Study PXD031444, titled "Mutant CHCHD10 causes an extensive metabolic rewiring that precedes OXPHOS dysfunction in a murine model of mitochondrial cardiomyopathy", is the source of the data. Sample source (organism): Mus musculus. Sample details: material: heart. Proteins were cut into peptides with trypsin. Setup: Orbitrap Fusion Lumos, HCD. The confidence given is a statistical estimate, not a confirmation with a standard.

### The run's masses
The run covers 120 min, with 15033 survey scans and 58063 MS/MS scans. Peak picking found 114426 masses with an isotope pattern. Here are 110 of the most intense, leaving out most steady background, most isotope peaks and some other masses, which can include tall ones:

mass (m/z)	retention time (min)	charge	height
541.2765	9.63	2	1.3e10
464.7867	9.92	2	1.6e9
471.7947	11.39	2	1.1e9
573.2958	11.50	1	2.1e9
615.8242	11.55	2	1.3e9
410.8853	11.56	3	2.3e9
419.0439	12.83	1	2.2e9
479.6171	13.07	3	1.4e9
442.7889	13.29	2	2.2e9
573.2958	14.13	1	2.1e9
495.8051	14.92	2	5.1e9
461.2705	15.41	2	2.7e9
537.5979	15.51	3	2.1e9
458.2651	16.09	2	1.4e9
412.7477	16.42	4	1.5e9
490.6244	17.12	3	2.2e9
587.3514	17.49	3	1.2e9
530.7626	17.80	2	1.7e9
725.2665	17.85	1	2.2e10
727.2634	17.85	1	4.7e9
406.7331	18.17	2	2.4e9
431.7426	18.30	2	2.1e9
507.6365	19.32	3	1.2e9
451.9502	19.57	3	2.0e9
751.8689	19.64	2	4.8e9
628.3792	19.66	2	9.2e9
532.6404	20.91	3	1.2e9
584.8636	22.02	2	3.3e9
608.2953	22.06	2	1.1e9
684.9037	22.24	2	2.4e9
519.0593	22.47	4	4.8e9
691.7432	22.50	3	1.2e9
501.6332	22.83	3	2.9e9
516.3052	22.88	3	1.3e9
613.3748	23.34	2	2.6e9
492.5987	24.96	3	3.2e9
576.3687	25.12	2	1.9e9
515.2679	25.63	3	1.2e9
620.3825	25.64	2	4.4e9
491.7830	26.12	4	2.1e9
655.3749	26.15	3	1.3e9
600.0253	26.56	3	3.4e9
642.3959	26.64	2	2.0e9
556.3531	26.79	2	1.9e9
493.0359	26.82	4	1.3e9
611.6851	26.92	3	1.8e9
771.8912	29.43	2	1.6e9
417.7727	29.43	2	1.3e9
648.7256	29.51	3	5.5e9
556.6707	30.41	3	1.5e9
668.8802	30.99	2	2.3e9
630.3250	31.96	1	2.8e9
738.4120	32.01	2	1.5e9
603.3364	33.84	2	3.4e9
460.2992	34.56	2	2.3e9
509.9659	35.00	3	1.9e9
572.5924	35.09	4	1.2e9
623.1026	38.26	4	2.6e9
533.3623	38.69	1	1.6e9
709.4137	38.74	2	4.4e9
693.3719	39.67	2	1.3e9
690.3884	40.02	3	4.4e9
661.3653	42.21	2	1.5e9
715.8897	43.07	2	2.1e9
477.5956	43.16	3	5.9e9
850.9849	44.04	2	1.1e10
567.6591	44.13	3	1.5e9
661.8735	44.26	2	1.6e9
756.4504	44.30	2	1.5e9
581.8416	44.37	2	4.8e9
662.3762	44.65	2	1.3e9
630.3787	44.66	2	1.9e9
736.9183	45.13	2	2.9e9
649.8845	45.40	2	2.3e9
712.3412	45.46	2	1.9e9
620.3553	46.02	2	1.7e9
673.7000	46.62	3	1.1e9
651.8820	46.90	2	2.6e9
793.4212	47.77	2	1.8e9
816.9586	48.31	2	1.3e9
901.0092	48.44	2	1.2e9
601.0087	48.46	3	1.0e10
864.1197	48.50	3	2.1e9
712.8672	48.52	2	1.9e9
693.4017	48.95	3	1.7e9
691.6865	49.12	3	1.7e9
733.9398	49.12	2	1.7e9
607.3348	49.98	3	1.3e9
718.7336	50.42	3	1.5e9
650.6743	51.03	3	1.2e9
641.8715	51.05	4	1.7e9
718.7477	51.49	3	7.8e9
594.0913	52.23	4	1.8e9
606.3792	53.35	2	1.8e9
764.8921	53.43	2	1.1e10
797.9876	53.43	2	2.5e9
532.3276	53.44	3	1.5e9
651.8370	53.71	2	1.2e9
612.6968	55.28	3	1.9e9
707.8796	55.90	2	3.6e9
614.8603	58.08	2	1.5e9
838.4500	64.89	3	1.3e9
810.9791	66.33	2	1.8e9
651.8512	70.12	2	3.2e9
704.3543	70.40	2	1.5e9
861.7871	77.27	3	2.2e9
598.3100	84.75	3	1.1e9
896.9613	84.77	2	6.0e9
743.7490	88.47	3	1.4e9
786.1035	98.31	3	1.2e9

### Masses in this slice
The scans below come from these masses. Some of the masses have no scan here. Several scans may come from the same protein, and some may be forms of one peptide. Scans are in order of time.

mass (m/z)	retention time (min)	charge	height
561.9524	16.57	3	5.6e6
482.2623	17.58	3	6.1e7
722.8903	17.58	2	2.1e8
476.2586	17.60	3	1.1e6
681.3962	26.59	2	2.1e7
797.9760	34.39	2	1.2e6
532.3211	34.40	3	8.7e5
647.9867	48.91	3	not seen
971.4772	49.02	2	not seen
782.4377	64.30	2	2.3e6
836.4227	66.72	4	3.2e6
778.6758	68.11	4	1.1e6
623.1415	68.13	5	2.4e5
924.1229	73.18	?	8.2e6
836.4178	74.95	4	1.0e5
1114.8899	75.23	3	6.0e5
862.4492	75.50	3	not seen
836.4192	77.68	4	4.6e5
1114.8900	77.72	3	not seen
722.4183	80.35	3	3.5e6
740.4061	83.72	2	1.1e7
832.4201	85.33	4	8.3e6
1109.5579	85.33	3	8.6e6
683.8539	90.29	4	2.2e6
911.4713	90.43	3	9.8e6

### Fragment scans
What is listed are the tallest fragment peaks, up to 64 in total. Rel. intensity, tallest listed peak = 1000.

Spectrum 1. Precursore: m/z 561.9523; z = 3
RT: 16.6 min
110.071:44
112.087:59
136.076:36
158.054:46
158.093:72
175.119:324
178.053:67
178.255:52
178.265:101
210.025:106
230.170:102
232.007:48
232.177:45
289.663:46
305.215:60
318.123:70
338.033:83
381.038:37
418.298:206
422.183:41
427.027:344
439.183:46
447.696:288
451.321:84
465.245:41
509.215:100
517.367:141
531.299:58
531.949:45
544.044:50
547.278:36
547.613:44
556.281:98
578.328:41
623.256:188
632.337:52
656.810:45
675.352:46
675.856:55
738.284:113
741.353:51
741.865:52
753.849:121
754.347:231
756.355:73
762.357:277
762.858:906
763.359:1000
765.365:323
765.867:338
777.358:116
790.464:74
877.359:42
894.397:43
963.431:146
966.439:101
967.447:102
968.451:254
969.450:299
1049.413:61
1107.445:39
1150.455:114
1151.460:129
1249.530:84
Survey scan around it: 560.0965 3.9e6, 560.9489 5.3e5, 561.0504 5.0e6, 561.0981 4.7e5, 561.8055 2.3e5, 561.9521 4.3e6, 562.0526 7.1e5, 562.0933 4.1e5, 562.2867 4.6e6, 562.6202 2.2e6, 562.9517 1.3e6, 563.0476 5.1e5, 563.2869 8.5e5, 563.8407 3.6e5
Top candidate: (tmtpro)-LVTGDRN(deam)NSSC(cam)R
Confidence in the match: confident
From: Gap junction alpha-1 protein (Gja1, P23242)
Peaks accounted for: 112.087 = R-NH3 immonium | 158.093 = y1-NH3 | 175.119 = y1 | 305.215 = whole tag | 318.123 = y2-NH3 | 418.298 = b1 | 422.183 = y3 | 439.183 = y7-NH3++ | 447.696 = y7++ | 509.215 = y4 | 517.367 = b2 | 531.299 = b7++ | 556.281 = prec-NH3+++ | 623.256 = y5 | 675.352 = b10++ | 675.856 = b10++ 13C | 738.284 = y6 | 790.464 = b5 | 877.359 = y7-NH3 | 1049.413 = y9-NH3 | 1150.455 = y10-NH3 | 1151.460 = y10-NH3 13C | 1249.530 = y11-NH3

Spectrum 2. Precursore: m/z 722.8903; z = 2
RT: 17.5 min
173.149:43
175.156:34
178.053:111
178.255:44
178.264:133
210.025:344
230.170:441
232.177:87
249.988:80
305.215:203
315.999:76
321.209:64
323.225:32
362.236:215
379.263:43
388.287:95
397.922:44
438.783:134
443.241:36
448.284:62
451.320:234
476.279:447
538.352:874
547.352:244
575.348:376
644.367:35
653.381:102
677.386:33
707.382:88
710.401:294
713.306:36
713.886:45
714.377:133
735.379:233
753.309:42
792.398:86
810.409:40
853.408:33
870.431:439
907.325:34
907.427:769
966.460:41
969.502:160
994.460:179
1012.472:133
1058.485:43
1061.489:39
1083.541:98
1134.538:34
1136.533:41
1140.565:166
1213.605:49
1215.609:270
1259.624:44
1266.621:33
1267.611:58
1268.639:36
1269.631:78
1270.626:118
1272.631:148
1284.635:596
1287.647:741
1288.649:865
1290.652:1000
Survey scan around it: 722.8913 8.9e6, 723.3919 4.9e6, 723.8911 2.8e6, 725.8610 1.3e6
Top candidate: (tmtpro)-GNVC(cam)GDSK(tmtpro)
Confidence in the match: confident
From: Elongation factor 1-alpha 2 (Eef1a2, P62631)
Peaks accounted for: 305.215 = whole tag | 362.236 = b1 | 448.284 = a2 | 451.320 = y1 | 476.279 = b2 | 538.352 = y2 | 547.352 = a3 | 575.348 = b3 | 653.381 = y3 | 707.382 = a4 | 710.401 = y4 | 713.886 = prec-H2O++ | 714.377 = prec-NH3++ | 735.379 = b4 | 792.398 = b5 | 853.408 = y5-NH3 | 870.431 = y5 | 907.427 = b6 | 966.460 = a7 | 969.502 = y6 | 994.460 = b7 | 1083.541 = y7

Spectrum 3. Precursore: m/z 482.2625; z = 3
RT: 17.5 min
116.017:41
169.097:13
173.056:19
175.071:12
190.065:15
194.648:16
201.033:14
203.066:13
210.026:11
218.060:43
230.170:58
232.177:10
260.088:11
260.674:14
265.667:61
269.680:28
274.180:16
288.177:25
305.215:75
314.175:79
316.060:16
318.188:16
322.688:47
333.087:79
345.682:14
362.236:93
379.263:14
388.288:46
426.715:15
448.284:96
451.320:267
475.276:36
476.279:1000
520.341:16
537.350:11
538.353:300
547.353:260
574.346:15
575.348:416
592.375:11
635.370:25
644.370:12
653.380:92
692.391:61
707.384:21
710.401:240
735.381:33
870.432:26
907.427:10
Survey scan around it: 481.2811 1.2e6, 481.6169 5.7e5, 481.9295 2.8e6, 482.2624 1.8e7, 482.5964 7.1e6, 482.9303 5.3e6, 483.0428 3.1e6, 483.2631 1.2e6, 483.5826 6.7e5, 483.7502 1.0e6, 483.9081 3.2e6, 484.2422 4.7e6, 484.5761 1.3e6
Same neutral mass as scan 2, at another charge and at about the same time. The peaks in common include scan 2's b3, b4, b6, y1, y2, y3, y4 and y5.
Top candidate: (tmtpro)-GNVC(cam)GDSK(tmtpro)
Confidence in the match: confident
From: Elongation factor 1-alpha 2 (Eef1a2, P62631)
Peaks accounted for: 173.056 = internal GD | 175.071 = internal DS-CO | 190.065 = internal C(cam)G-CO | 203.066 = internal DS | 218.060 = internal C(cam)G | 260.088 = internal GDS | 260.674 = y2-H2O++ | 269.680 = y2++ | 305.215 = whole tag | 318.188 = y3-H2O++ | 333.087 = internal C(cam)GD | 362.236 = b1 | 426.715 = y5-H2O++ | 448.284 = a2 | 451.320 = y1 | 476.279 = b2 | 520.341 = y2-H2O | 538.353 = y2 | 547.353 = a3 | 575.348 = b3 | 635.370 = y3-H2O | 653.380 = y3 | 692.391 = y4-H2O | 707.384 = a4 | 710.401 = y4 | 735.381 = b4 | 870.432 = y5 | 907.427 = b6

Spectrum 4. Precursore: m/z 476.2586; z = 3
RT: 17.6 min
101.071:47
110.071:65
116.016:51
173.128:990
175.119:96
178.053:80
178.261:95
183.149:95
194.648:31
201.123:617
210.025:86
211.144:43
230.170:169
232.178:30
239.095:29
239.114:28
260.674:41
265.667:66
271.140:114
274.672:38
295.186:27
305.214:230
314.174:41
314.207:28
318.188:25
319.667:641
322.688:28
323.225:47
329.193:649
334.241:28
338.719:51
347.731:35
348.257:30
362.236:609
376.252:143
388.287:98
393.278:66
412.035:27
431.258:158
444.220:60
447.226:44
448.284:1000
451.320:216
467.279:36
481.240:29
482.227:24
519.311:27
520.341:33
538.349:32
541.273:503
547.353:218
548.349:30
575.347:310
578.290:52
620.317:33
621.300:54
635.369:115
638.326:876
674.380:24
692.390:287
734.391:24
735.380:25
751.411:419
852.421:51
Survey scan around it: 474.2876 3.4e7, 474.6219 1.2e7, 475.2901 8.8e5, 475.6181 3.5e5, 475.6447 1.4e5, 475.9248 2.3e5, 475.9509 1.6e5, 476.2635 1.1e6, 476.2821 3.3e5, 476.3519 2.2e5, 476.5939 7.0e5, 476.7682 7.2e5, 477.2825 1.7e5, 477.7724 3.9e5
Against scan 3, this peptide measures about 18.01 Da lighter. Recurring here: scan 3's b1, b3, b4, y1 and y2. Shifted by that mass: scan 3's y3 to 635.369, y4 to 692.390, y5 to 852.421.
Top candidate: (tmtpro)-GNVC(cam)GD(-h2o)SK(tmtpro)
Confidence in the match: leaning
Alternative assignments: (tmtpro)-GNVC(cam)GDS(-h2o)K(tmtpro) (doubtful)
Too few site-determining ions to place the modification firmly.
From: Elongation factor 1-alpha 2 (Eef1a2, P62631)
Peaks accounted for (best match): 260.674 = y2-H2O++ | 305.214 = whole tag | 318.188 = y3++ | 334.241 = a1 | 362.236 = b1 | 448.284 = a2 | 451.320 = y1 | 520.341 = y2-H2O | 538.349 = y2 | 547.353 = a3 | 575.347 = b3 | 635.369 = y3 | 674.380 = y4-H2O | 692.390 = y4 | 735.380 = b4 | 852.421 = y5

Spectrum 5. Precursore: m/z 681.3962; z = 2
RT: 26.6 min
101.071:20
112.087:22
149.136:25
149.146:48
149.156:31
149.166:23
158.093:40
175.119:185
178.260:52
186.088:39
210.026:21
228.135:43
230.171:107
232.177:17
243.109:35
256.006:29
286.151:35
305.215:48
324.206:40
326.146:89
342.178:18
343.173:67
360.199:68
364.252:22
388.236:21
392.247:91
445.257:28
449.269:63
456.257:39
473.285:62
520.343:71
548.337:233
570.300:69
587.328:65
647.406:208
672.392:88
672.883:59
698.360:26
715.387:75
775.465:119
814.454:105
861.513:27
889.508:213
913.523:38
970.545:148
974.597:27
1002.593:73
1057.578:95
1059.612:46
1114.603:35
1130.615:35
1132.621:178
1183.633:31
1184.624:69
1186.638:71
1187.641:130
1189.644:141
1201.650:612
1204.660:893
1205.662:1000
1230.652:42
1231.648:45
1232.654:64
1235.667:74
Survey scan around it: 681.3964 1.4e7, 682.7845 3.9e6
Top candidate: (tmtpro)-SGVVQNIGQR
Confidence in the match: confident
From: Small ribosomal subunit protein uS5m (Mrps5, Q99N87)
Peaks accounted for: 101.071 = Q immonium | 112.087 = R-NH3 immonium | 158.093 = y1-NH3 | 175.119 = y1 | 286.151 = y2-NH3 | 305.215 = whole tag | 342.178 = internal VQN | 343.173 = y3-NH3 | 360.199 = y3 | 364.252 = a1 | 392.247 = b1 | 449.269 = b2 | 456.257 = y4-NH3 | 473.285 = y4 | 520.343 = a3 | 548.337 = b3 | 570.300 = y5-NH3 | 587.328 = y5 | 647.406 = b4 | 672.392 = prec-H2O++ | 672.883 = prec-NH3++ | 698.360 = y6-NH3 | 715.387 = y6 | 775.465 = b5 | 814.454 = y7 | 861.513 = a6 | 889.508 = b6 | 913.523 = y8 | 970.545 = y9 | 974.597 = a7 | 1002.593 = b7 | 1059.612 = b8

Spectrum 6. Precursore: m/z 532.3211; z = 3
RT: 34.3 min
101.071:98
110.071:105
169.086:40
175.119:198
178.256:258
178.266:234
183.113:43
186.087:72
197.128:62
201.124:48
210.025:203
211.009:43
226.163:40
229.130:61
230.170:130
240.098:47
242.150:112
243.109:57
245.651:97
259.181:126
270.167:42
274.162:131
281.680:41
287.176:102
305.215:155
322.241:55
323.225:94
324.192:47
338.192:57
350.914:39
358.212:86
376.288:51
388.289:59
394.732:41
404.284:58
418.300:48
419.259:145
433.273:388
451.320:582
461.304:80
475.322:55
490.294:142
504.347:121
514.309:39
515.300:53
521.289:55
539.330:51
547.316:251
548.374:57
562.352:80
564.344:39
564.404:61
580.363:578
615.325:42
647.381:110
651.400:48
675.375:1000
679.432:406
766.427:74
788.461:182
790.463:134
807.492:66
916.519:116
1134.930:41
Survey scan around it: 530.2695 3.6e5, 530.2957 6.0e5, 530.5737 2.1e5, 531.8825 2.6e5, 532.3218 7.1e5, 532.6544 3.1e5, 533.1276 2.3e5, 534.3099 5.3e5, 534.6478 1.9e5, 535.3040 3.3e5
Top candidate: (tmtpro)-QGGQLQVEK(tmtpro)
Confidence in the match: confident
From: FYVE and coiled-coil domain-containing protein 1 (Fyco1, Q8VDC1)
Peaks accounted for: 101.071 = Q immonium | 186.087 = internal GQ | 226.163 = y1++ | 242.150 = internal QL | 243.109 = internal GGQ | 281.680 = y2-H2O++ | 305.215 = whole tag | 433.273 = b1 | 451.320 = y1 | 490.294 = b2 | 547.316 = b3 | 562.352 = y2-H2O | 580.363 = y2 | 647.381 = a4 | 675.375 = b4 | 679.432 = y3 | 788.461 = b5 | 790.463 = y4-NH3 | 807.492 = y4 | 916.519 = b6

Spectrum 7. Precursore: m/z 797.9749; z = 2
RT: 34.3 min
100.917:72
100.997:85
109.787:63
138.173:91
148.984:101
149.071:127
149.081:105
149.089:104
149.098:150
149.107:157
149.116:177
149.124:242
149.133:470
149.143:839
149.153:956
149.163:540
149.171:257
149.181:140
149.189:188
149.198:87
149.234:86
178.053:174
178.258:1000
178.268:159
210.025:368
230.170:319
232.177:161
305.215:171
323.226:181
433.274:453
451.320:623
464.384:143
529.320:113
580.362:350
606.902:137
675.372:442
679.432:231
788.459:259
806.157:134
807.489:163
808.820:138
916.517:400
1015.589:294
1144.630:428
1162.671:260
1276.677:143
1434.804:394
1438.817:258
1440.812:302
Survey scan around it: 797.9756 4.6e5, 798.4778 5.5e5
Same neutral mass as scan 6, in a different charge state and at about the same time. The peaks in common include scan 6's b1, b4, b5, b6, y1, y2, y3 and y4.
Top candidate: (tmtpro)-QGGQLQVEK(tmtpro)
Confidence in the match: confident
From: FYVE and coiled-coil domain-containing protein 1 (Fyco1, Q8VDC1)
Peaks accounted for: 305.215 = whole tag | 433.274 = b1 | 451.320 = y1 | 580.362 = y2 | 675.372 = b4 | 679.432 = y3 | 788.459 = b5 | 807.489 = y4 | 916.517 = b6 | 1015.589 = b7 | 1144.630 = b8 | 1162.671 = y8

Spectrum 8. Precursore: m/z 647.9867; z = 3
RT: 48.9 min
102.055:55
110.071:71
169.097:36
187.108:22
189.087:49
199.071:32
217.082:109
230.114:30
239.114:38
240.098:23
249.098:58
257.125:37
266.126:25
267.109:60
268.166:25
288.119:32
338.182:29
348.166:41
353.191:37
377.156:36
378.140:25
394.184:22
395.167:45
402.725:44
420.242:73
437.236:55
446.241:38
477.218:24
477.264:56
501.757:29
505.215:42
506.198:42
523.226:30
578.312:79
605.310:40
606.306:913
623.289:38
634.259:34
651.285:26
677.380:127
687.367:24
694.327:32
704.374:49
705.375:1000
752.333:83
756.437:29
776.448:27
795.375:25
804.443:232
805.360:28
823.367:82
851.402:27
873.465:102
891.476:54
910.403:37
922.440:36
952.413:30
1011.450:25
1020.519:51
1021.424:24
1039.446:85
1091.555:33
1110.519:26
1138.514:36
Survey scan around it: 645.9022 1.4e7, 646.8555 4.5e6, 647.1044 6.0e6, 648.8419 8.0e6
Top candidate: unknown

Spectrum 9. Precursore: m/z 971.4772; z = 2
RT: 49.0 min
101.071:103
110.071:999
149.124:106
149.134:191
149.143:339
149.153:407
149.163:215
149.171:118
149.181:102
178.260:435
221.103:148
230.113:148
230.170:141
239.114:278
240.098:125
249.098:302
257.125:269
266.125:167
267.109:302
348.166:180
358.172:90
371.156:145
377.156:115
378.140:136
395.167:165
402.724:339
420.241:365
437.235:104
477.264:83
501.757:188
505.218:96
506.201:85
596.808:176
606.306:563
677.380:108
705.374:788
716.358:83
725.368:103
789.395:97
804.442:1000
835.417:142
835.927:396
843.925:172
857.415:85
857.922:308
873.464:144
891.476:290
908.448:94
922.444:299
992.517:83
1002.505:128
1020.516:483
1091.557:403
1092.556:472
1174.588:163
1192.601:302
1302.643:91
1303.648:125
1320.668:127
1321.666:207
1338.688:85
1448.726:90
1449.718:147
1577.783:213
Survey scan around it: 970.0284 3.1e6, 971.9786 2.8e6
Top candidate: unknown

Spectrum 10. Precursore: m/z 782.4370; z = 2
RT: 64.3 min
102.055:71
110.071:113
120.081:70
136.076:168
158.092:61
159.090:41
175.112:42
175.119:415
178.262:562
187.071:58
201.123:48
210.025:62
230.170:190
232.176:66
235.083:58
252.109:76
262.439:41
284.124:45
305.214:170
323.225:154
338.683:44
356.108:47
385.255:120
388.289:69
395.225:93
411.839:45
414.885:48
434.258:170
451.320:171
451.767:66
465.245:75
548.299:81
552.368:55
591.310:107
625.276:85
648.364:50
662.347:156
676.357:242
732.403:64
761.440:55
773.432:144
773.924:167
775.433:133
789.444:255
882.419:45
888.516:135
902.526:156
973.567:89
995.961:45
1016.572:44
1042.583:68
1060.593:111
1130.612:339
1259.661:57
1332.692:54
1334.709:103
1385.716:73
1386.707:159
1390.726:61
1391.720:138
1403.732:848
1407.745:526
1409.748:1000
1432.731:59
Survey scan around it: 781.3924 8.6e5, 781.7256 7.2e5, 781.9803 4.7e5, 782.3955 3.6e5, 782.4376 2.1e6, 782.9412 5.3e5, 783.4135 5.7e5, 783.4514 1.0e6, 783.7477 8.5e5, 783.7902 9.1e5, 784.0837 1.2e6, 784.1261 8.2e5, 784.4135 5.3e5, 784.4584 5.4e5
Top candidate: (tmtpro)-ENQLLASLSER
Confidence in the match: confident
From: FYVE and coiled-coil domain-containing protein 1 (Fyco1, Q8VDC1)
Peaks accounted for: 102.055 = E immonium | 158.092 = y1-NH3 | 175.119 = y1 | 305.214 = whole tag | 434.258 = b1 | 548.299 = b2 | 591.310 = y5 | 648.364 = a3 | 662.347 = y6 | 676.357 = b3 | 773.432 = prec-H2O++ | 773.924 = prec-NH3++ | 775.433 = y7 | 789.444 = b4 | 888.516 = y8 | 902.526 = b5 | 973.567 = b6 | 1016.572 = y9 | 1042.583 = b7-H2O | 1060.593 = b7 | 1130.612 = y10

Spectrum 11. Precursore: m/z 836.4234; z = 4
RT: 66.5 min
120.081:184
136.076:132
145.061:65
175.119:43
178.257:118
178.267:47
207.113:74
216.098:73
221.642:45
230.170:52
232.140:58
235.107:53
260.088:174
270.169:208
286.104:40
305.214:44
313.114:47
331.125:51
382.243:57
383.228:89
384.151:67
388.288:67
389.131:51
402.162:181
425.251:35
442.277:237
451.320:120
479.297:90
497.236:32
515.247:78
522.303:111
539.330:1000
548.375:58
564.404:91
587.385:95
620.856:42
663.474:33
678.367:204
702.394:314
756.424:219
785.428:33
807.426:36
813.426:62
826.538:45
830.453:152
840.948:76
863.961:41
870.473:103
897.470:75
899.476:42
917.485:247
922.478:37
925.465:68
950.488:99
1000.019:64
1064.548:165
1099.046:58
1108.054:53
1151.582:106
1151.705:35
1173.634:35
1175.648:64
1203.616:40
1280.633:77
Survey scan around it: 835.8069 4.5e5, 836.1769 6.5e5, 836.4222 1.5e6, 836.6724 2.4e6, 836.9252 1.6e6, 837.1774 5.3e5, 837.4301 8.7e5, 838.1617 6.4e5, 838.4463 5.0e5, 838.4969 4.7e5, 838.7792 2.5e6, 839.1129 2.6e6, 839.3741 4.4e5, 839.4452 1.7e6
Top candidate: SGDAAIVEMVP(ox)GK(tmtpro)PMC(cam)VESFSQYPPLGR
Confidence in the match: tentative
Alternative assignments: SGDAAIVEMVPGK(tmtpro)PM(ox)C(cam)VESFSQYPPLGR (doubtful); SGDAAIVEM(ox)VPGK(tmtpro)PMC(cam)VESFSQYPPLGR (doubtful)
Too few site-determining ions to place the modification firmly.
From: Elongation factor 1-alpha 2 (Eef1a2, P62631)
Peaks accounted for (best match): 120.081 = F immonium | 136.076 = Y immonium | 145.061 = b2 | 175.119 = y1 | 207.113 = internal SF-CO | 216.098 = internal SQ | 221.642 = y4++ | 232.140 = y2 | 235.107 = internal SF | 260.088 = b3 | 270.169 = y5++ | 305.214 = whole tag | 313.114 = b4-H2O | 331.125 = b4 | 384.151 = b5-H2O | 389.131 = internal PMC(cam) | 402.162 = b5 | 425.251 = y4-NH3 | 442.277 = y4 | 497.236 = b6-H2O | 515.247 = b6 | 522.303 = y5-NH3 | 539.330 = y5 | 587.385 = internal GK(tmtpro)P | 702.394 = y6 | 813.426 = y7-NH3 | 830.453 = y7 | 899.476 = y8-H2O | 917.485 = y8 | 1064.548 = y9 | 1151.582 = y10 | 1280.633 = y11

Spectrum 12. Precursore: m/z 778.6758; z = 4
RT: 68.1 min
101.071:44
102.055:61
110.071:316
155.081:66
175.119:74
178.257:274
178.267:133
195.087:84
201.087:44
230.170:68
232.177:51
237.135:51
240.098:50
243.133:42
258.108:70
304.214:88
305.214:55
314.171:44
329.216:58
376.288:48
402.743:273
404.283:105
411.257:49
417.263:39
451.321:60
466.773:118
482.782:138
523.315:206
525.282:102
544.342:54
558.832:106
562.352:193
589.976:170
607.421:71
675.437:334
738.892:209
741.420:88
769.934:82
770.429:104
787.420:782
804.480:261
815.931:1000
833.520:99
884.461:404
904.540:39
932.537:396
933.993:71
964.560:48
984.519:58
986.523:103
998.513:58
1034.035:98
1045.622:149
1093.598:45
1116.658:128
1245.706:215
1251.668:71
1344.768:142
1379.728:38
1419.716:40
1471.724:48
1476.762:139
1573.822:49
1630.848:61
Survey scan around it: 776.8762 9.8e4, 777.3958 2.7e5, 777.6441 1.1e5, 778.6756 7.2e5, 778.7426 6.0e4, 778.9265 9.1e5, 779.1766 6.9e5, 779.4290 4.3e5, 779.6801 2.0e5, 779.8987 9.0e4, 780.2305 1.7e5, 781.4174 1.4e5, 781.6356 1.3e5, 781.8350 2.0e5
Top candidate: (tmtpro)-VGTLEQLAEVHGPPQSAEMPEK(tmtpro)R
Confidence in the match: confident
From: FYVE and coiled-coil domain-containing protein 1 (Fyco1, Q8VDC1)
Peaks accounted for: 101.071 = Q immonium | 102.055 = E immonium | 110.071 = H immonium | 155.081 = internal GP | 175.119 = y1 | 195.087 = internal HG | 201.087 = internal AE | 237.135 = internal VH | 240.098 = internal EQ-H2O | 243.133 = internal LE | 258.108 = internal EQ | 304.214 = y2++ | 305.214 = whole tag | 314.171 = internal LAE | 376.288 = a1 | 404.283 = b1 | 417.263 = y4++ | 482.782 = y5++ | 525.282 = y11+++ | 544.342 = b3-H2O | 562.352 = b3 | 589.976 = y13+++ | 607.421 = y2 | 675.437 = b4 | 738.892 = y10++ | 741.420 = b11++ | 769.934 = b12++ | 770.429 = b12++ 13C | 787.420 = y11++ | 804.480 = b5 | 815.931 = y12++ | 833.520 = y4 | 884.461 = y13++ | 904.540 = a6 | 932.537 = b6 | 933.993 = y14++ | 964.560 = y5 | 998.513 = y15++ | 1034.035 = y16++ | 1045.622 = b7 | 1093.598 = y6 | 1116.658 = b8 | 1245.706 = b9 | 1251.668 = y8 | 1344.768 = b10 | 1379.728 = y9 | 1573.822 = y11 | 1630.848 = y12

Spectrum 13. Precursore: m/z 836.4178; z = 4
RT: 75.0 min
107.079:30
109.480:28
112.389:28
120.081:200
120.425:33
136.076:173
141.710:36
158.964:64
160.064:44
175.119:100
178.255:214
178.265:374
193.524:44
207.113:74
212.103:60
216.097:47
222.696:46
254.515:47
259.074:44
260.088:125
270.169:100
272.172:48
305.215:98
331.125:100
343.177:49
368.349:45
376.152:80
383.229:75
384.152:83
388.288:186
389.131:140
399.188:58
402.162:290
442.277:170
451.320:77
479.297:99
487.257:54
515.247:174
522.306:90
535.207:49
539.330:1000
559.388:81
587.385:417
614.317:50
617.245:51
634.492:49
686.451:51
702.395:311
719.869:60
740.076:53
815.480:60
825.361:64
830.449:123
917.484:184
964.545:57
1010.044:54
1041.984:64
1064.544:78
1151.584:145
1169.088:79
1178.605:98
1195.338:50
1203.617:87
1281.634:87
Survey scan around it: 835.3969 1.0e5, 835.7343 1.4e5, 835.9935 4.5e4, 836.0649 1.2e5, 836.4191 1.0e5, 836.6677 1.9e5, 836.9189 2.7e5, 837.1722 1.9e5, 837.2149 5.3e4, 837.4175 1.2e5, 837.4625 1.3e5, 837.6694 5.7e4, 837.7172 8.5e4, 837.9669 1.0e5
Top candidate: SGDAAIVEMVP(ox)GK(tmtpro)PMC(cam)VESFSQYPPLGR
Confidence in the match: tentative
Alternative assignments: SGDAAIVEMVPGK(tmtpro)PM(ox)C(cam)VESFSQYPPLGR (doubtful); SGDAAIVEM(ox)VPGK(tmtpro)PMC(cam)VESFSQYPPLGR (doubtful)
Too few site-determining ions to place the modification firmly.
From: Elongation factor 1-alpha 2 (Eef1a2, P62631)
Peaks accounted for (best match): 120.081 = F immonium | 136.076 = Y immonium | 175.119 = y1 | 216.097 = internal SQ | 260.088 = b3 | 270.169 = y5++ | 305.215 = whole tag | 331.125 = b4 | 384.152 = b5-H2O | 389.131 = internal PMC(cam) | 402.162 = b5 | 442.277 = y4 | 515.247 = b6 | 522.306 = y5-NH3 | 539.330 = y5 | 587.385 = internal GK(tmtpro)P | 614.317 = b7 | 617.245 = internal PMC(cam)VE | 702.395 = y6 | 830.449 = y7 | 917.484 = y8 | 1064.544 = y9 | 1151.584 = y10

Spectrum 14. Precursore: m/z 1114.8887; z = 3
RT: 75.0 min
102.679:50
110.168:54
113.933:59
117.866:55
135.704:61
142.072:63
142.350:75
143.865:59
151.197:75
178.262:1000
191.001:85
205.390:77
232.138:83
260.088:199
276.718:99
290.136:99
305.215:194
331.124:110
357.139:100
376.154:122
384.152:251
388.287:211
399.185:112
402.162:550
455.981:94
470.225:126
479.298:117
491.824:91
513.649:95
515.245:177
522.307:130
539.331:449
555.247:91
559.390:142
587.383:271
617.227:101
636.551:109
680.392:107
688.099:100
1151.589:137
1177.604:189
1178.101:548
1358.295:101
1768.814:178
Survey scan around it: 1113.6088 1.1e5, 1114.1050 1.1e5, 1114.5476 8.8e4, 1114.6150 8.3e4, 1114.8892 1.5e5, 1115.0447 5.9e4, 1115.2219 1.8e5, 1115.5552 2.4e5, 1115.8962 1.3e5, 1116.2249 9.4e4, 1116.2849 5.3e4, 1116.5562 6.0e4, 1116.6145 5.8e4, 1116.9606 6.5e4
Top candidate: SGDAAIVEM(ox)VPGK(tmtpro)PMC(cam)VESFSQYPPLGR
Confidence in the match: fairly confident
From: Elongation factor 1-alpha 2 (Eef1a2, P62631)
Peaks accounted for: 232.138 = y2 | 260.088 = b3 | 305.215 = whole tag | 331.124 = b4 | 376.154 = internal VEM(ox) | 384.152 = b5-H2O | 402.162 = b5 | 515.245 = b6 | 522.307 = y5-NH3 | 539.331 = y5 | 587.383 = internal PGK(tmtpro) | 1151.589 = y10 | 1177.604 = y18++

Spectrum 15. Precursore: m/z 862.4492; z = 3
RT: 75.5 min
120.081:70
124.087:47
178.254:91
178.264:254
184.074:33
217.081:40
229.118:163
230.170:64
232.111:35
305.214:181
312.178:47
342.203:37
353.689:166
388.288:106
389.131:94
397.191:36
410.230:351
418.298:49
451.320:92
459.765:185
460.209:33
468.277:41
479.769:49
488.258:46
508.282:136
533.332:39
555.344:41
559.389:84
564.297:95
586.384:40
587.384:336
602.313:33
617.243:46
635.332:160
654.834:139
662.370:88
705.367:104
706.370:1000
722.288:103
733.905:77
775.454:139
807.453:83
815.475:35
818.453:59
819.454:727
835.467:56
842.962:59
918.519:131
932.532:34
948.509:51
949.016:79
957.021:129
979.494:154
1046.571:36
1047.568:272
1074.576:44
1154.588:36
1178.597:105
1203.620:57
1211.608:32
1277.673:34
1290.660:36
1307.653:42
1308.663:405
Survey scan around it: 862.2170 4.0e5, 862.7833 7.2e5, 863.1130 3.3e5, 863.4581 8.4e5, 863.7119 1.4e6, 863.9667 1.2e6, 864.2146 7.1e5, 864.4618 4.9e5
Top candidate: (tmtpro)-SGDAAIVEMVPGK(tmtpro)PMC(cam)VES
Confidence in the match: confident
From: Elongation factor 1-alpha 2 (Eef1a2, P62631)
Peaks accounted for: 217.081 = y2-H2O | 229.118 = internal VE | 305.214 = whole tag | 342.203 = internal IVE | 389.131 = internal PMC(cam) | 564.297 = b3 | 587.384 = internal PGK(tmtpro) | 617.243 = internal PMC(cam)VE | 635.332 = b4 | 654.834 = y9++ | 706.370 = b5 | 722.288 = y6 | 815.475 = internal PGK(tmtpro)PM | 819.454 = b6 | 918.519 = b7 | 932.532 = b13++ | 1046.571 = b15++ | 1047.568 = b8 | 1154.588 = y7 | 1178.597 = b9 | 1211.608 = y8 | 1277.673 = b10 | 1290.660 = y9-H2O | 1308.663 = y9

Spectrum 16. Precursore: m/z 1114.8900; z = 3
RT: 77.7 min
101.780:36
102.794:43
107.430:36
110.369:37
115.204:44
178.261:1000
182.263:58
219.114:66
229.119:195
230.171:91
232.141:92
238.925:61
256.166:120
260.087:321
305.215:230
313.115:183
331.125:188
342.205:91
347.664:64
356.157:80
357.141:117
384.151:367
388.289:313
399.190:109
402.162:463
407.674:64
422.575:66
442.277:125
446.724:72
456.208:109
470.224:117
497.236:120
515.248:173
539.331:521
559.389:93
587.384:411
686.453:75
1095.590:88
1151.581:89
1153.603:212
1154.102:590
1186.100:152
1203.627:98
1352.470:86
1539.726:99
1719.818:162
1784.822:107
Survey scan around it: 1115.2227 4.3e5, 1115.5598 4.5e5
Top candidate: SGDAAIVEMVP(ox)GK(tmtpro)PMC(cam)VESFSQYPPLGR
Confidence in the match: tentative
Alternative assignments: SGDAAIVEMVPGK(tmtpro)PM(ox)C(cam)VESFSQYPPLGR (doubtful); SGDAAIVEM(ox)VPGK(tmtpro)PMC(cam)VESFSQYPPLGR (doubtful)
Too few site-determining ions to place the modification firmly.
From: Elongation factor 1-alpha 2 (Eef1a2, P62631)
Peaks accounted for (best match): 232.141 = y2 | 256.166 = internal AAI | 260.087 = b3 | 305.215 = whole tag | 313.115 = b4-H2O | 331.125 = b4 | 342.205 = internal IVE | 384.151 = b5-H2O | 402.162 = b5 | 442.277 = y4 | 497.236 = b6-H2O | 515.248 = b6 | 539.331 = y5 | 587.384 = internal GK(tmtpro)P | 1151.581 = y10 | 1539.726 = y13

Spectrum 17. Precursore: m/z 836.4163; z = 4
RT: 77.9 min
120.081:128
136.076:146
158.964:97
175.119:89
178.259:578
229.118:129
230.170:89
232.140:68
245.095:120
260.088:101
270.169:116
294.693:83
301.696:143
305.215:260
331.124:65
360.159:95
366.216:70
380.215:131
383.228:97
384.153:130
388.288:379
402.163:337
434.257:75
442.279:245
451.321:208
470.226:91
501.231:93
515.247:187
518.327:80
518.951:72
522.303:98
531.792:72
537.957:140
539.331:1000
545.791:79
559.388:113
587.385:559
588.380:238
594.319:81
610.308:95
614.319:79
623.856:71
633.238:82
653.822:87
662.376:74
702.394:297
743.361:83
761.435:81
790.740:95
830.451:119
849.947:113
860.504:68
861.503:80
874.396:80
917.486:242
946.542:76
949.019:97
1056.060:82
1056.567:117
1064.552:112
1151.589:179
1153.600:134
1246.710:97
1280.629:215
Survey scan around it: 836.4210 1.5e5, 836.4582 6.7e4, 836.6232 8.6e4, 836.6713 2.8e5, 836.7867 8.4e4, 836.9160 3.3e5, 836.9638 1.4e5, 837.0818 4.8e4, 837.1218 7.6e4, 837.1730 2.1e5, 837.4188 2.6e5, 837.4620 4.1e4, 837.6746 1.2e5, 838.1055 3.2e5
The same neutral mass as scan 14, at another charge, but 3 min later. A modification may sit on another residue here, which would move the fragments between the two sites. Recurring here: scan 14's b3, b4, b5, b6, y2, y5 and y10.
Top candidate: SGDAAIVEMVP(ox)GK(tmtpro)PMC(cam)VESFSQYPPLGR
Confidence in the match: leaning
Alternative assignments: SGDAAIVEMVPGK(tmtpro)PM(ox)C(cam)VESFSQYPPLGR (doubtful)
Too few site-determining ions to place the modification firmly.
From: Elongation factor 1-alpha 2 (Eef1a2, P62631)
Peaks accounted for (best match): 120.081 = F immonium | 136.076 = Y immonium | 175.119 = y1 | 229.118 = internal VE | 232.140 = y2 | 260.088 = b3 | 270.169 = y5++ | 305.215 = whole tag | 331.124 = b4 | 360.159 = internal VEM | 384.153 = b5-H2O | 402.163 = b5 | 442.279 = y4 | 515.247 = b6 | 522.303 = y5-NH3 | 539.331 = y5 | 587.385 = internal GK(tmtpro)P | 614.319 = b7 | 702.394 = y6 | 743.361 = b8 | 790.740 = y18+++ | 830.451 = y7 | 874.396 = b9 | 917.486 = y8 | 1064.552 = y9 | 1151.589 = y10 | 1280.629 = y11

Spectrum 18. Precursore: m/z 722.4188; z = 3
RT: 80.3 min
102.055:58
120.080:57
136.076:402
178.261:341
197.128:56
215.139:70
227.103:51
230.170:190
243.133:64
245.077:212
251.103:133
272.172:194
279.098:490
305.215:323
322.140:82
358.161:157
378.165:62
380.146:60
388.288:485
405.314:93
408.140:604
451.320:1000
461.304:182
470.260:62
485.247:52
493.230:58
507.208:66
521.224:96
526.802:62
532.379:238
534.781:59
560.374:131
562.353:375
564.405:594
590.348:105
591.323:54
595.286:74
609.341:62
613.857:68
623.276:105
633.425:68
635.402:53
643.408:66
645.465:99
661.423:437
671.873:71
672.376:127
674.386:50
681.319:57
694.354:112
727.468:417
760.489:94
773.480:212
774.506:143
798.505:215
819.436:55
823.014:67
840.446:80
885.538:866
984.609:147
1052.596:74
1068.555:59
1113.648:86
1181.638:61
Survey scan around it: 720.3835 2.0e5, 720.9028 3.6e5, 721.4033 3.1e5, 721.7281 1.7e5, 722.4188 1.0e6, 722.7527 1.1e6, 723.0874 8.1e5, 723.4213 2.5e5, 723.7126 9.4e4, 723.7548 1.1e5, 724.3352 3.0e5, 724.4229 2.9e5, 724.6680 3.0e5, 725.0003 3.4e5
Top candidate: YDEIVK(tmtpro)EVSAYIK(tmtpro)
Confidence in the match: confident
From: Elongation factor 1-alpha 2 (Eef1a2, P62631)
Peaks accounted for: 102.055 = E immonium | 136.076 = Y immonium | 215.139 = internal EI-CO | 243.133 = internal EI | 245.077 = internal DE | 251.103 = a2 | 279.098 = b2 | 305.215 = whole tag | 322.140 = internal SAY | 358.161 = internal DEI | 380.146 = a3 | 408.140 = b3 | 451.320 = y1 | 493.230 = a4 | 521.224 = b4 | 526.802 = b6++ | 532.379 = internal VK(tmtpro) | 562.353 = internal K(tmtpro)E | 564.405 = y2 | 591.323 = b7++ | 643.408 = internal VK(tmtpro)E-H2O | 645.465 = internal IVK(tmtpro) | 661.423 = internal VK(tmtpro)E | 727.468 = y3 | 760.489 = internal VK(tmtpro)EV | 773.480 = y8++ | 774.506 = internal EIVK(tmtpro) | 798.505 = y4 | 823.014 = y9++ | 885.538 = y5 | 984.609 = y6 | 1052.596 = b6 | 1113.648 = y7 | 1181.638 = b7

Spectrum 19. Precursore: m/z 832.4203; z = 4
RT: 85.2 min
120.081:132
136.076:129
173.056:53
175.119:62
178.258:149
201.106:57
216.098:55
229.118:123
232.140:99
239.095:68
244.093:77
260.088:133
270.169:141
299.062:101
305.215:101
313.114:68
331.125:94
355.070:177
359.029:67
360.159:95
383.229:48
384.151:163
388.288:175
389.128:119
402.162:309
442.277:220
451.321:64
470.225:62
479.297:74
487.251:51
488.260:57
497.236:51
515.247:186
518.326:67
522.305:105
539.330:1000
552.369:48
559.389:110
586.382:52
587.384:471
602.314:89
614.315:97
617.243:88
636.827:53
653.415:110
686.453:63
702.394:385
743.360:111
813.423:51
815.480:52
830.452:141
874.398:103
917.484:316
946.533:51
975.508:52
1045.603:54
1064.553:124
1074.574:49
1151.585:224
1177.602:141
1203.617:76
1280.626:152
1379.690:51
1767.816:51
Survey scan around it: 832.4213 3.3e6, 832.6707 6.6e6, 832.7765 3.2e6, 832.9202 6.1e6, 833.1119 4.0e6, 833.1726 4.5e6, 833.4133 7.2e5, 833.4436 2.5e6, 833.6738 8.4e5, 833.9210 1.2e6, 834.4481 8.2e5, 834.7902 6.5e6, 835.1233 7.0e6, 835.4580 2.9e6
Against scan 14, this peptide measures about 15.99 Da lighter. The peaks in common include that scan's b3, b4, b5, b6, y2, y5, y10 and y18++.
Top candidate: SGDAAIVEMVPGK(tmtpro)PMC(cam)VESFSQYPPLGR
Confidence in the match: confident
From: Elongation factor 1-alpha 2 (Eef1a2, P62631)
Peaks accounted for: 120.081 = F immonium | 136.076 = Y immonium | 173.056 = internal GD | 175.119 = y1 | 216.098 = internal SQ | 229.118 = internal VE | 232.140 = y2 | 244.093 = internal GDA | 260.088 = b3 | 270.169 = y5++ | 305.215 = whole tag | 313.114 = b4-H2O | 331.125 = b4 | 360.159 = internal VEM | 384.151 = b5-H2O | 389.128 = internal PMC(cam) | 402.162 = b5 | 442.277 = y4 | 487.251 = a6 | 497.236 = b6-H2O | 515.247 = b6 | 522.305 = y5-NH3 | 539.330 = y5 | 587.384 = internal PGK(tmtpro) | 614.315 = b7 | 617.243 = internal PMC(cam)VE | 686.453 = internal VPGK(tmtpro) | 702.394 = y6 | 743.360 = b8 | 813.423 = y7-NH3 | 815.480 = internal PGK(tmtpro)PM | 830.452 = y7 | 874.398 = b9 | 917.484 = y8 | 975.508 = internal PGK(tmtpro)PMC(cam) | 1064.553 = y9 | 1151.585 = y10 | 1177.602 = y18++ | 1280.626 = y11 | 1379.690 = y12 | 1767.816 = y15

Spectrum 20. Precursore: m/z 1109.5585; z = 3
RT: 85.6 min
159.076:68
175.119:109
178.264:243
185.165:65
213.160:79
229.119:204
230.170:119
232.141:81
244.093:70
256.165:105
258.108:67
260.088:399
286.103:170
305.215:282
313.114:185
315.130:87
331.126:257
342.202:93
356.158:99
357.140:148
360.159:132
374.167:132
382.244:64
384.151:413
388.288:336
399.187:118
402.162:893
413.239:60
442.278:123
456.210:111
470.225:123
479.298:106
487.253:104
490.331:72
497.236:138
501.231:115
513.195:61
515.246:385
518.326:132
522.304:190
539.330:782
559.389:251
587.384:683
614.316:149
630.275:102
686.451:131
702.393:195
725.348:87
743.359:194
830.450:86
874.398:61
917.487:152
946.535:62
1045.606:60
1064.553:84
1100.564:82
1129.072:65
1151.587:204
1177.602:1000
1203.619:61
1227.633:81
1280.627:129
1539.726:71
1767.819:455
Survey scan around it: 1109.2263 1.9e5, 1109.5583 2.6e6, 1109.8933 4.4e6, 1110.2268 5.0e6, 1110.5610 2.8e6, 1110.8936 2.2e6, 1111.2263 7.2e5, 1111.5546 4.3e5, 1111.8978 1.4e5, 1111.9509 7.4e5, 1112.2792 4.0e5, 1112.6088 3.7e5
Same neutral mass as scan 19, at another charge and at about the same time. The peaks in common include scan 19's y6, y7, y8, y9, y10, y11, y15 and y18++.
Top candidate: SGDAAIVEMVPGK(tmtpro)PMC(cam)VESFSQYPPLGR
Confidence in the match: confident
From: Elongation factor 1-alpha 2 (Eef1a2, P62631)
Peaks accounted for: 175.119 = y1 | 185.165 = internal IV-CO | 213.160 = internal IV | 229.119 = internal VE | 232.141 = y2 | 244.093 = internal GDA | 256.165 = internal AAI | 258.108 = internal DAA | 260.088 = b3 | 305.215 = whole tag | 313.114 = b4-H2O | 315.130 = internal GDAA | 331.126 = b4 | 342.202 = internal IVE | 360.159 = internal VEM | 374.167 = a5 | 384.151 = b5-H2O | 402.162 = b5 | 413.239 = internal AIVE | 442.278 = y4 | 487.253 = a6 | 490.331 = internal GK(tmtpro) | 497.236 = b6-H2O | 515.246 = b6 | 522.304 = y5-NH3 | 539.330 = y5 | 587.384 = internal PGK(tmtpro) | 614.316 = b7 | 686.451 = internal VPGK(tmtpro) | 702.393 = y6 | 725.348 = b8-H2O | 743.359 = b8 | 830.450 = y7 | 874.398 = b9 | 917.487 = y8 | 1064.553 = y9 | 1100.564 = y16++ | 1129.072 = y17++ | 1151.587 = y10 | 1177.602 = y18++ | 1280.627 = y11 | 1539.726 = y13 | 1767.819 = y15

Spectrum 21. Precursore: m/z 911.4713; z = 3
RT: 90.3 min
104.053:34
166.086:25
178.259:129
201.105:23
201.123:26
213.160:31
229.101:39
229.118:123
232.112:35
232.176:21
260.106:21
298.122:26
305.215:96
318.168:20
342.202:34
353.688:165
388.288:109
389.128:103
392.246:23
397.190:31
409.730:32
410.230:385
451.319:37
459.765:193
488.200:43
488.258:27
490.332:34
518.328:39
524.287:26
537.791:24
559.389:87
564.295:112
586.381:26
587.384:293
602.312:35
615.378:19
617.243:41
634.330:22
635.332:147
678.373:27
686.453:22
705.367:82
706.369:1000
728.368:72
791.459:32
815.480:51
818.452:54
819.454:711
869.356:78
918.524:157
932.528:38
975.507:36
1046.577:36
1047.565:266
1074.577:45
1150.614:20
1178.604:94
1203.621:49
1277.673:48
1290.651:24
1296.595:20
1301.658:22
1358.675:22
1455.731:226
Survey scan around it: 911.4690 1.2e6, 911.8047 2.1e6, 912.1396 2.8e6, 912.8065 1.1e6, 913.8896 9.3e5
Relative to scan 15, the neutral mass is about 147.07 Da heavier. The peaks in common include that scan's b5, b6, b7, b8, b9, b10, b13++ and b15++. Moved by the same mass, divided by the ion's charge: that scan's y6 to 869.356 (y7 here), y7 to 1301.658 (y8 here), y8 to 1358.675 (y9 here), y9 to 1455.731 (y10 here), y9++ to 728.368 (y10++ here).
Top candidate: (tmtpro)-SGDAAIVEMVPGK(tmtpro)PMC(cam)VESF
Confidence in the match: confident
From: Elongation factor 1-alpha 2 (Eef1a2, P62631)
Peaks accounted for: 104.053 = M immonium | 166.086 = y1 | 201.105 = internal PM-CO | 201.123 = internal VE-CO | 213.160 = internal IV | 229.101 = internal PM | 229.118 = internal VE | 232.112 = internal C(cam)V-CO | 260.106 = internal C(cam)V | 305.215 = whole tag | 342.202 = internal IVE | 389.128 = internal PMC(cam) | 392.246 = b1 | 488.200 = internal PMC(cam)V | 490.332 = internal GK(tmtpro) | 564.295 = b3 | 587.384 = internal PGK(tmtpro) | 617.243 = internal PMC(cam)VE | 635.332 = b4 | 678.373 = a5 | 686.453 = internal VPGK(tmtpro) | 706.369 = b5 | 728.368 = y10++ | 791.459 = a6 | 815.480 = internal PGK(tmtpro)PM | 819.454 = b6 | 869.356 = y7 | 918.524 = b7 | 932.528 = b13++ | 975.507 = internal PGK(tmtpro)PMC(cam) | 1046.577 = b15++ | 1047.565 = b8 | 1150.614 = a9 | 1178.604 = b9 | 1277.673 = b10 | 1301.658 = y8 | 1358.675 = y9 | 1455.731 = y10

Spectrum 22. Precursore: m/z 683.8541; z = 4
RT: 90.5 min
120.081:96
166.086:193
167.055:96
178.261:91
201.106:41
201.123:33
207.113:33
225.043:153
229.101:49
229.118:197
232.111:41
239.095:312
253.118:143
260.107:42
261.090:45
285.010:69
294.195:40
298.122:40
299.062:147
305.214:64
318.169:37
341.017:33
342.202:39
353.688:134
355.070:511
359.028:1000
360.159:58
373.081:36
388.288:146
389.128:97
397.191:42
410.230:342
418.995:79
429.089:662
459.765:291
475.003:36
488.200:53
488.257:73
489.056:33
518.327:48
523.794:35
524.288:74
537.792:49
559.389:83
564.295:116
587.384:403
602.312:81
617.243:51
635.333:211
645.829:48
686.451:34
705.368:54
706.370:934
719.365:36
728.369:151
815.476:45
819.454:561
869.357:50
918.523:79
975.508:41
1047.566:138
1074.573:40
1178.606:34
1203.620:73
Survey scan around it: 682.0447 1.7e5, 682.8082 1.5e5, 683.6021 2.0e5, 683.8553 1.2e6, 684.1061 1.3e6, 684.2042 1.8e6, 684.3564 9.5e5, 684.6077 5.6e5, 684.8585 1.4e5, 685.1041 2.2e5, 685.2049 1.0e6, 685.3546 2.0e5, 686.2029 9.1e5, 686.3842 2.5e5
Same neutral mass as scan 21, at another charge and at about the same time. Shared peaks include that scan's b5, b6, b7, b8, b9, y1, y7 and y10++.
Top candidate: (tmtpro)-SGDAAIVEMVPGK(tmtpro)PMC(cam)VESF
Confidence in the match: confident
From: Elongation factor 1-alpha 2 (Eef1a2, P62631)
Peaks accounted for: 120.081 = F immonium | 166.086 = y1 | 253.118 = y2 | 305.214 = whole tag | 342.202 = internal IVE | 360.159 = internal VEM | 389.128 = internal PMC(cam) | 488.200 = internal PMC(cam)V | 564.295 = b3 | 587.384 = internal PGK(tmtpro) | 617.243 = internal PMC(cam)VE | 635.333 = b4 | 686.451 = internal VPGK(tmtpro) | 706.370 = b5 | 719.365 = y10-H2O++ | 728.369 = y10++ | 815.476 = internal PGK(tmtpro)PM | 819.454 = b6 | 869.357 = y7 | 918.523 = b7 | 975.508 = internal PGK(tmtpro)PMC(cam) | 1047.566 = b8 | 1178.606 = b9

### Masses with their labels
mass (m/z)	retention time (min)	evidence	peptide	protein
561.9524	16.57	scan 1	(tmtpro)-LVTGDRN(deam)NSSC(cam)R	Gja1
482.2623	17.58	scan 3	(tmtpro)-GNVC(cam)GDSK(tmtpro)	Eef1a2
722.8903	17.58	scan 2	(tmtpro)-GNVC(cam)GDSK(tmtpro)	Eef1a2
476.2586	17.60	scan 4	(tmtpro)-GNVC(cam)GD(-h2o)SK(tmtpro) (site uncertain)	Eef1a2
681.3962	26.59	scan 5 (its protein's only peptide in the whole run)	(tmtpro)-SGVVQNIGQR	Mrps5 (rests on one peptide)
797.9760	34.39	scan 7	(tmtpro)-QGGQLQVEK(tmtpro)	Fyco1
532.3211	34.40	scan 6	(tmtpro)-QGGQLQVEK(tmtpro)	Fyco1
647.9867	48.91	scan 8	unassigned	-
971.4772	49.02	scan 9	unassigned	-
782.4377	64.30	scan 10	(tmtpro)-ENQLLASLSER	Fyco1
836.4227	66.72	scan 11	SGDAAIVEMVP(ox)GK(tmtpro)PMC(cam)VESFSQYPPLGR (site uncertain)	Eef1a2
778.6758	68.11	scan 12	(tmtpro)-VGTLEQLAEVHGPPQSAEMPEK(tmtpro)R	Fyco1
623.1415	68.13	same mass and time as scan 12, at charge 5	(tmtpro)-VGTLEQLAEVHGPPQSAEMPEK(tmtpro)R	Fyco1
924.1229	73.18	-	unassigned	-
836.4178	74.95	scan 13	SGDAAIVEMVP(ox)GK(tmtpro)PMC(cam)VESFSQYPPLGR (site uncertain)	Eef1a2
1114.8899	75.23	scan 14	SGDAAIVEM(ox)VPGK(tmtpro)PMC(cam)VESFSQYPPLGR	Eef1a2
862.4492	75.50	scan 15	(tmtpro)-SGDAAIVEMVPGK(tmtpro)PMC(cam)VES	Eef1a2
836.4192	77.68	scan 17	SGDAAIVEMVP(ox)GK(tmtpro)PMC(cam)VESFSQYPPLGR (site uncertain)	Eef1a2
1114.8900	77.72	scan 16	SGDAAIVEMVP(ox)GK(tmtpro)PMC(cam)VESFSQYPPLGR (site uncertain)	Eef1a2
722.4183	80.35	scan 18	YDEIVK(tmtpro)EVSAYIK(tmtpro)	Eef1a2
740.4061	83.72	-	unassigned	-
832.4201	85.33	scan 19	SGDAAIVEMVPGK(tmtpro)PMC(cam)VESFSQYPPLGR	Eef1a2
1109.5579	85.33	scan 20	SGDAAIVEMVPGK(tmtpro)PMC(cam)VESFSQYPPLGR	Eef1a2
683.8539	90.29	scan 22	(tmtpro)-SGDAAIVEMVPGK(tmtpro)PMC(cam)VESF	Eef1a2
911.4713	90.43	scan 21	(tmtpro)-SGDAAIVEMVPGK(tmtpro)PMC(cam)VESF	Eef1a2

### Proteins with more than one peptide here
- Scans 2, 3, 4, 11, 13, 14, 15, 16, 17, 18, 19, 20, 21 and 22: 5 peptides of Elongation factor 1-alpha 2 (Eef1a2, P62631). These scans cover residues 167-179, 323-330 and 396-423 of its 463 residues.
- Scans 6, 7, 10 and 12: 3 peptides of FYVE and coiled-coil domain-containing protein 1 (Fyco1, Q8VDC1). These scans cover residues 270-278, 352-362 and 541-563 of its 1437 residues.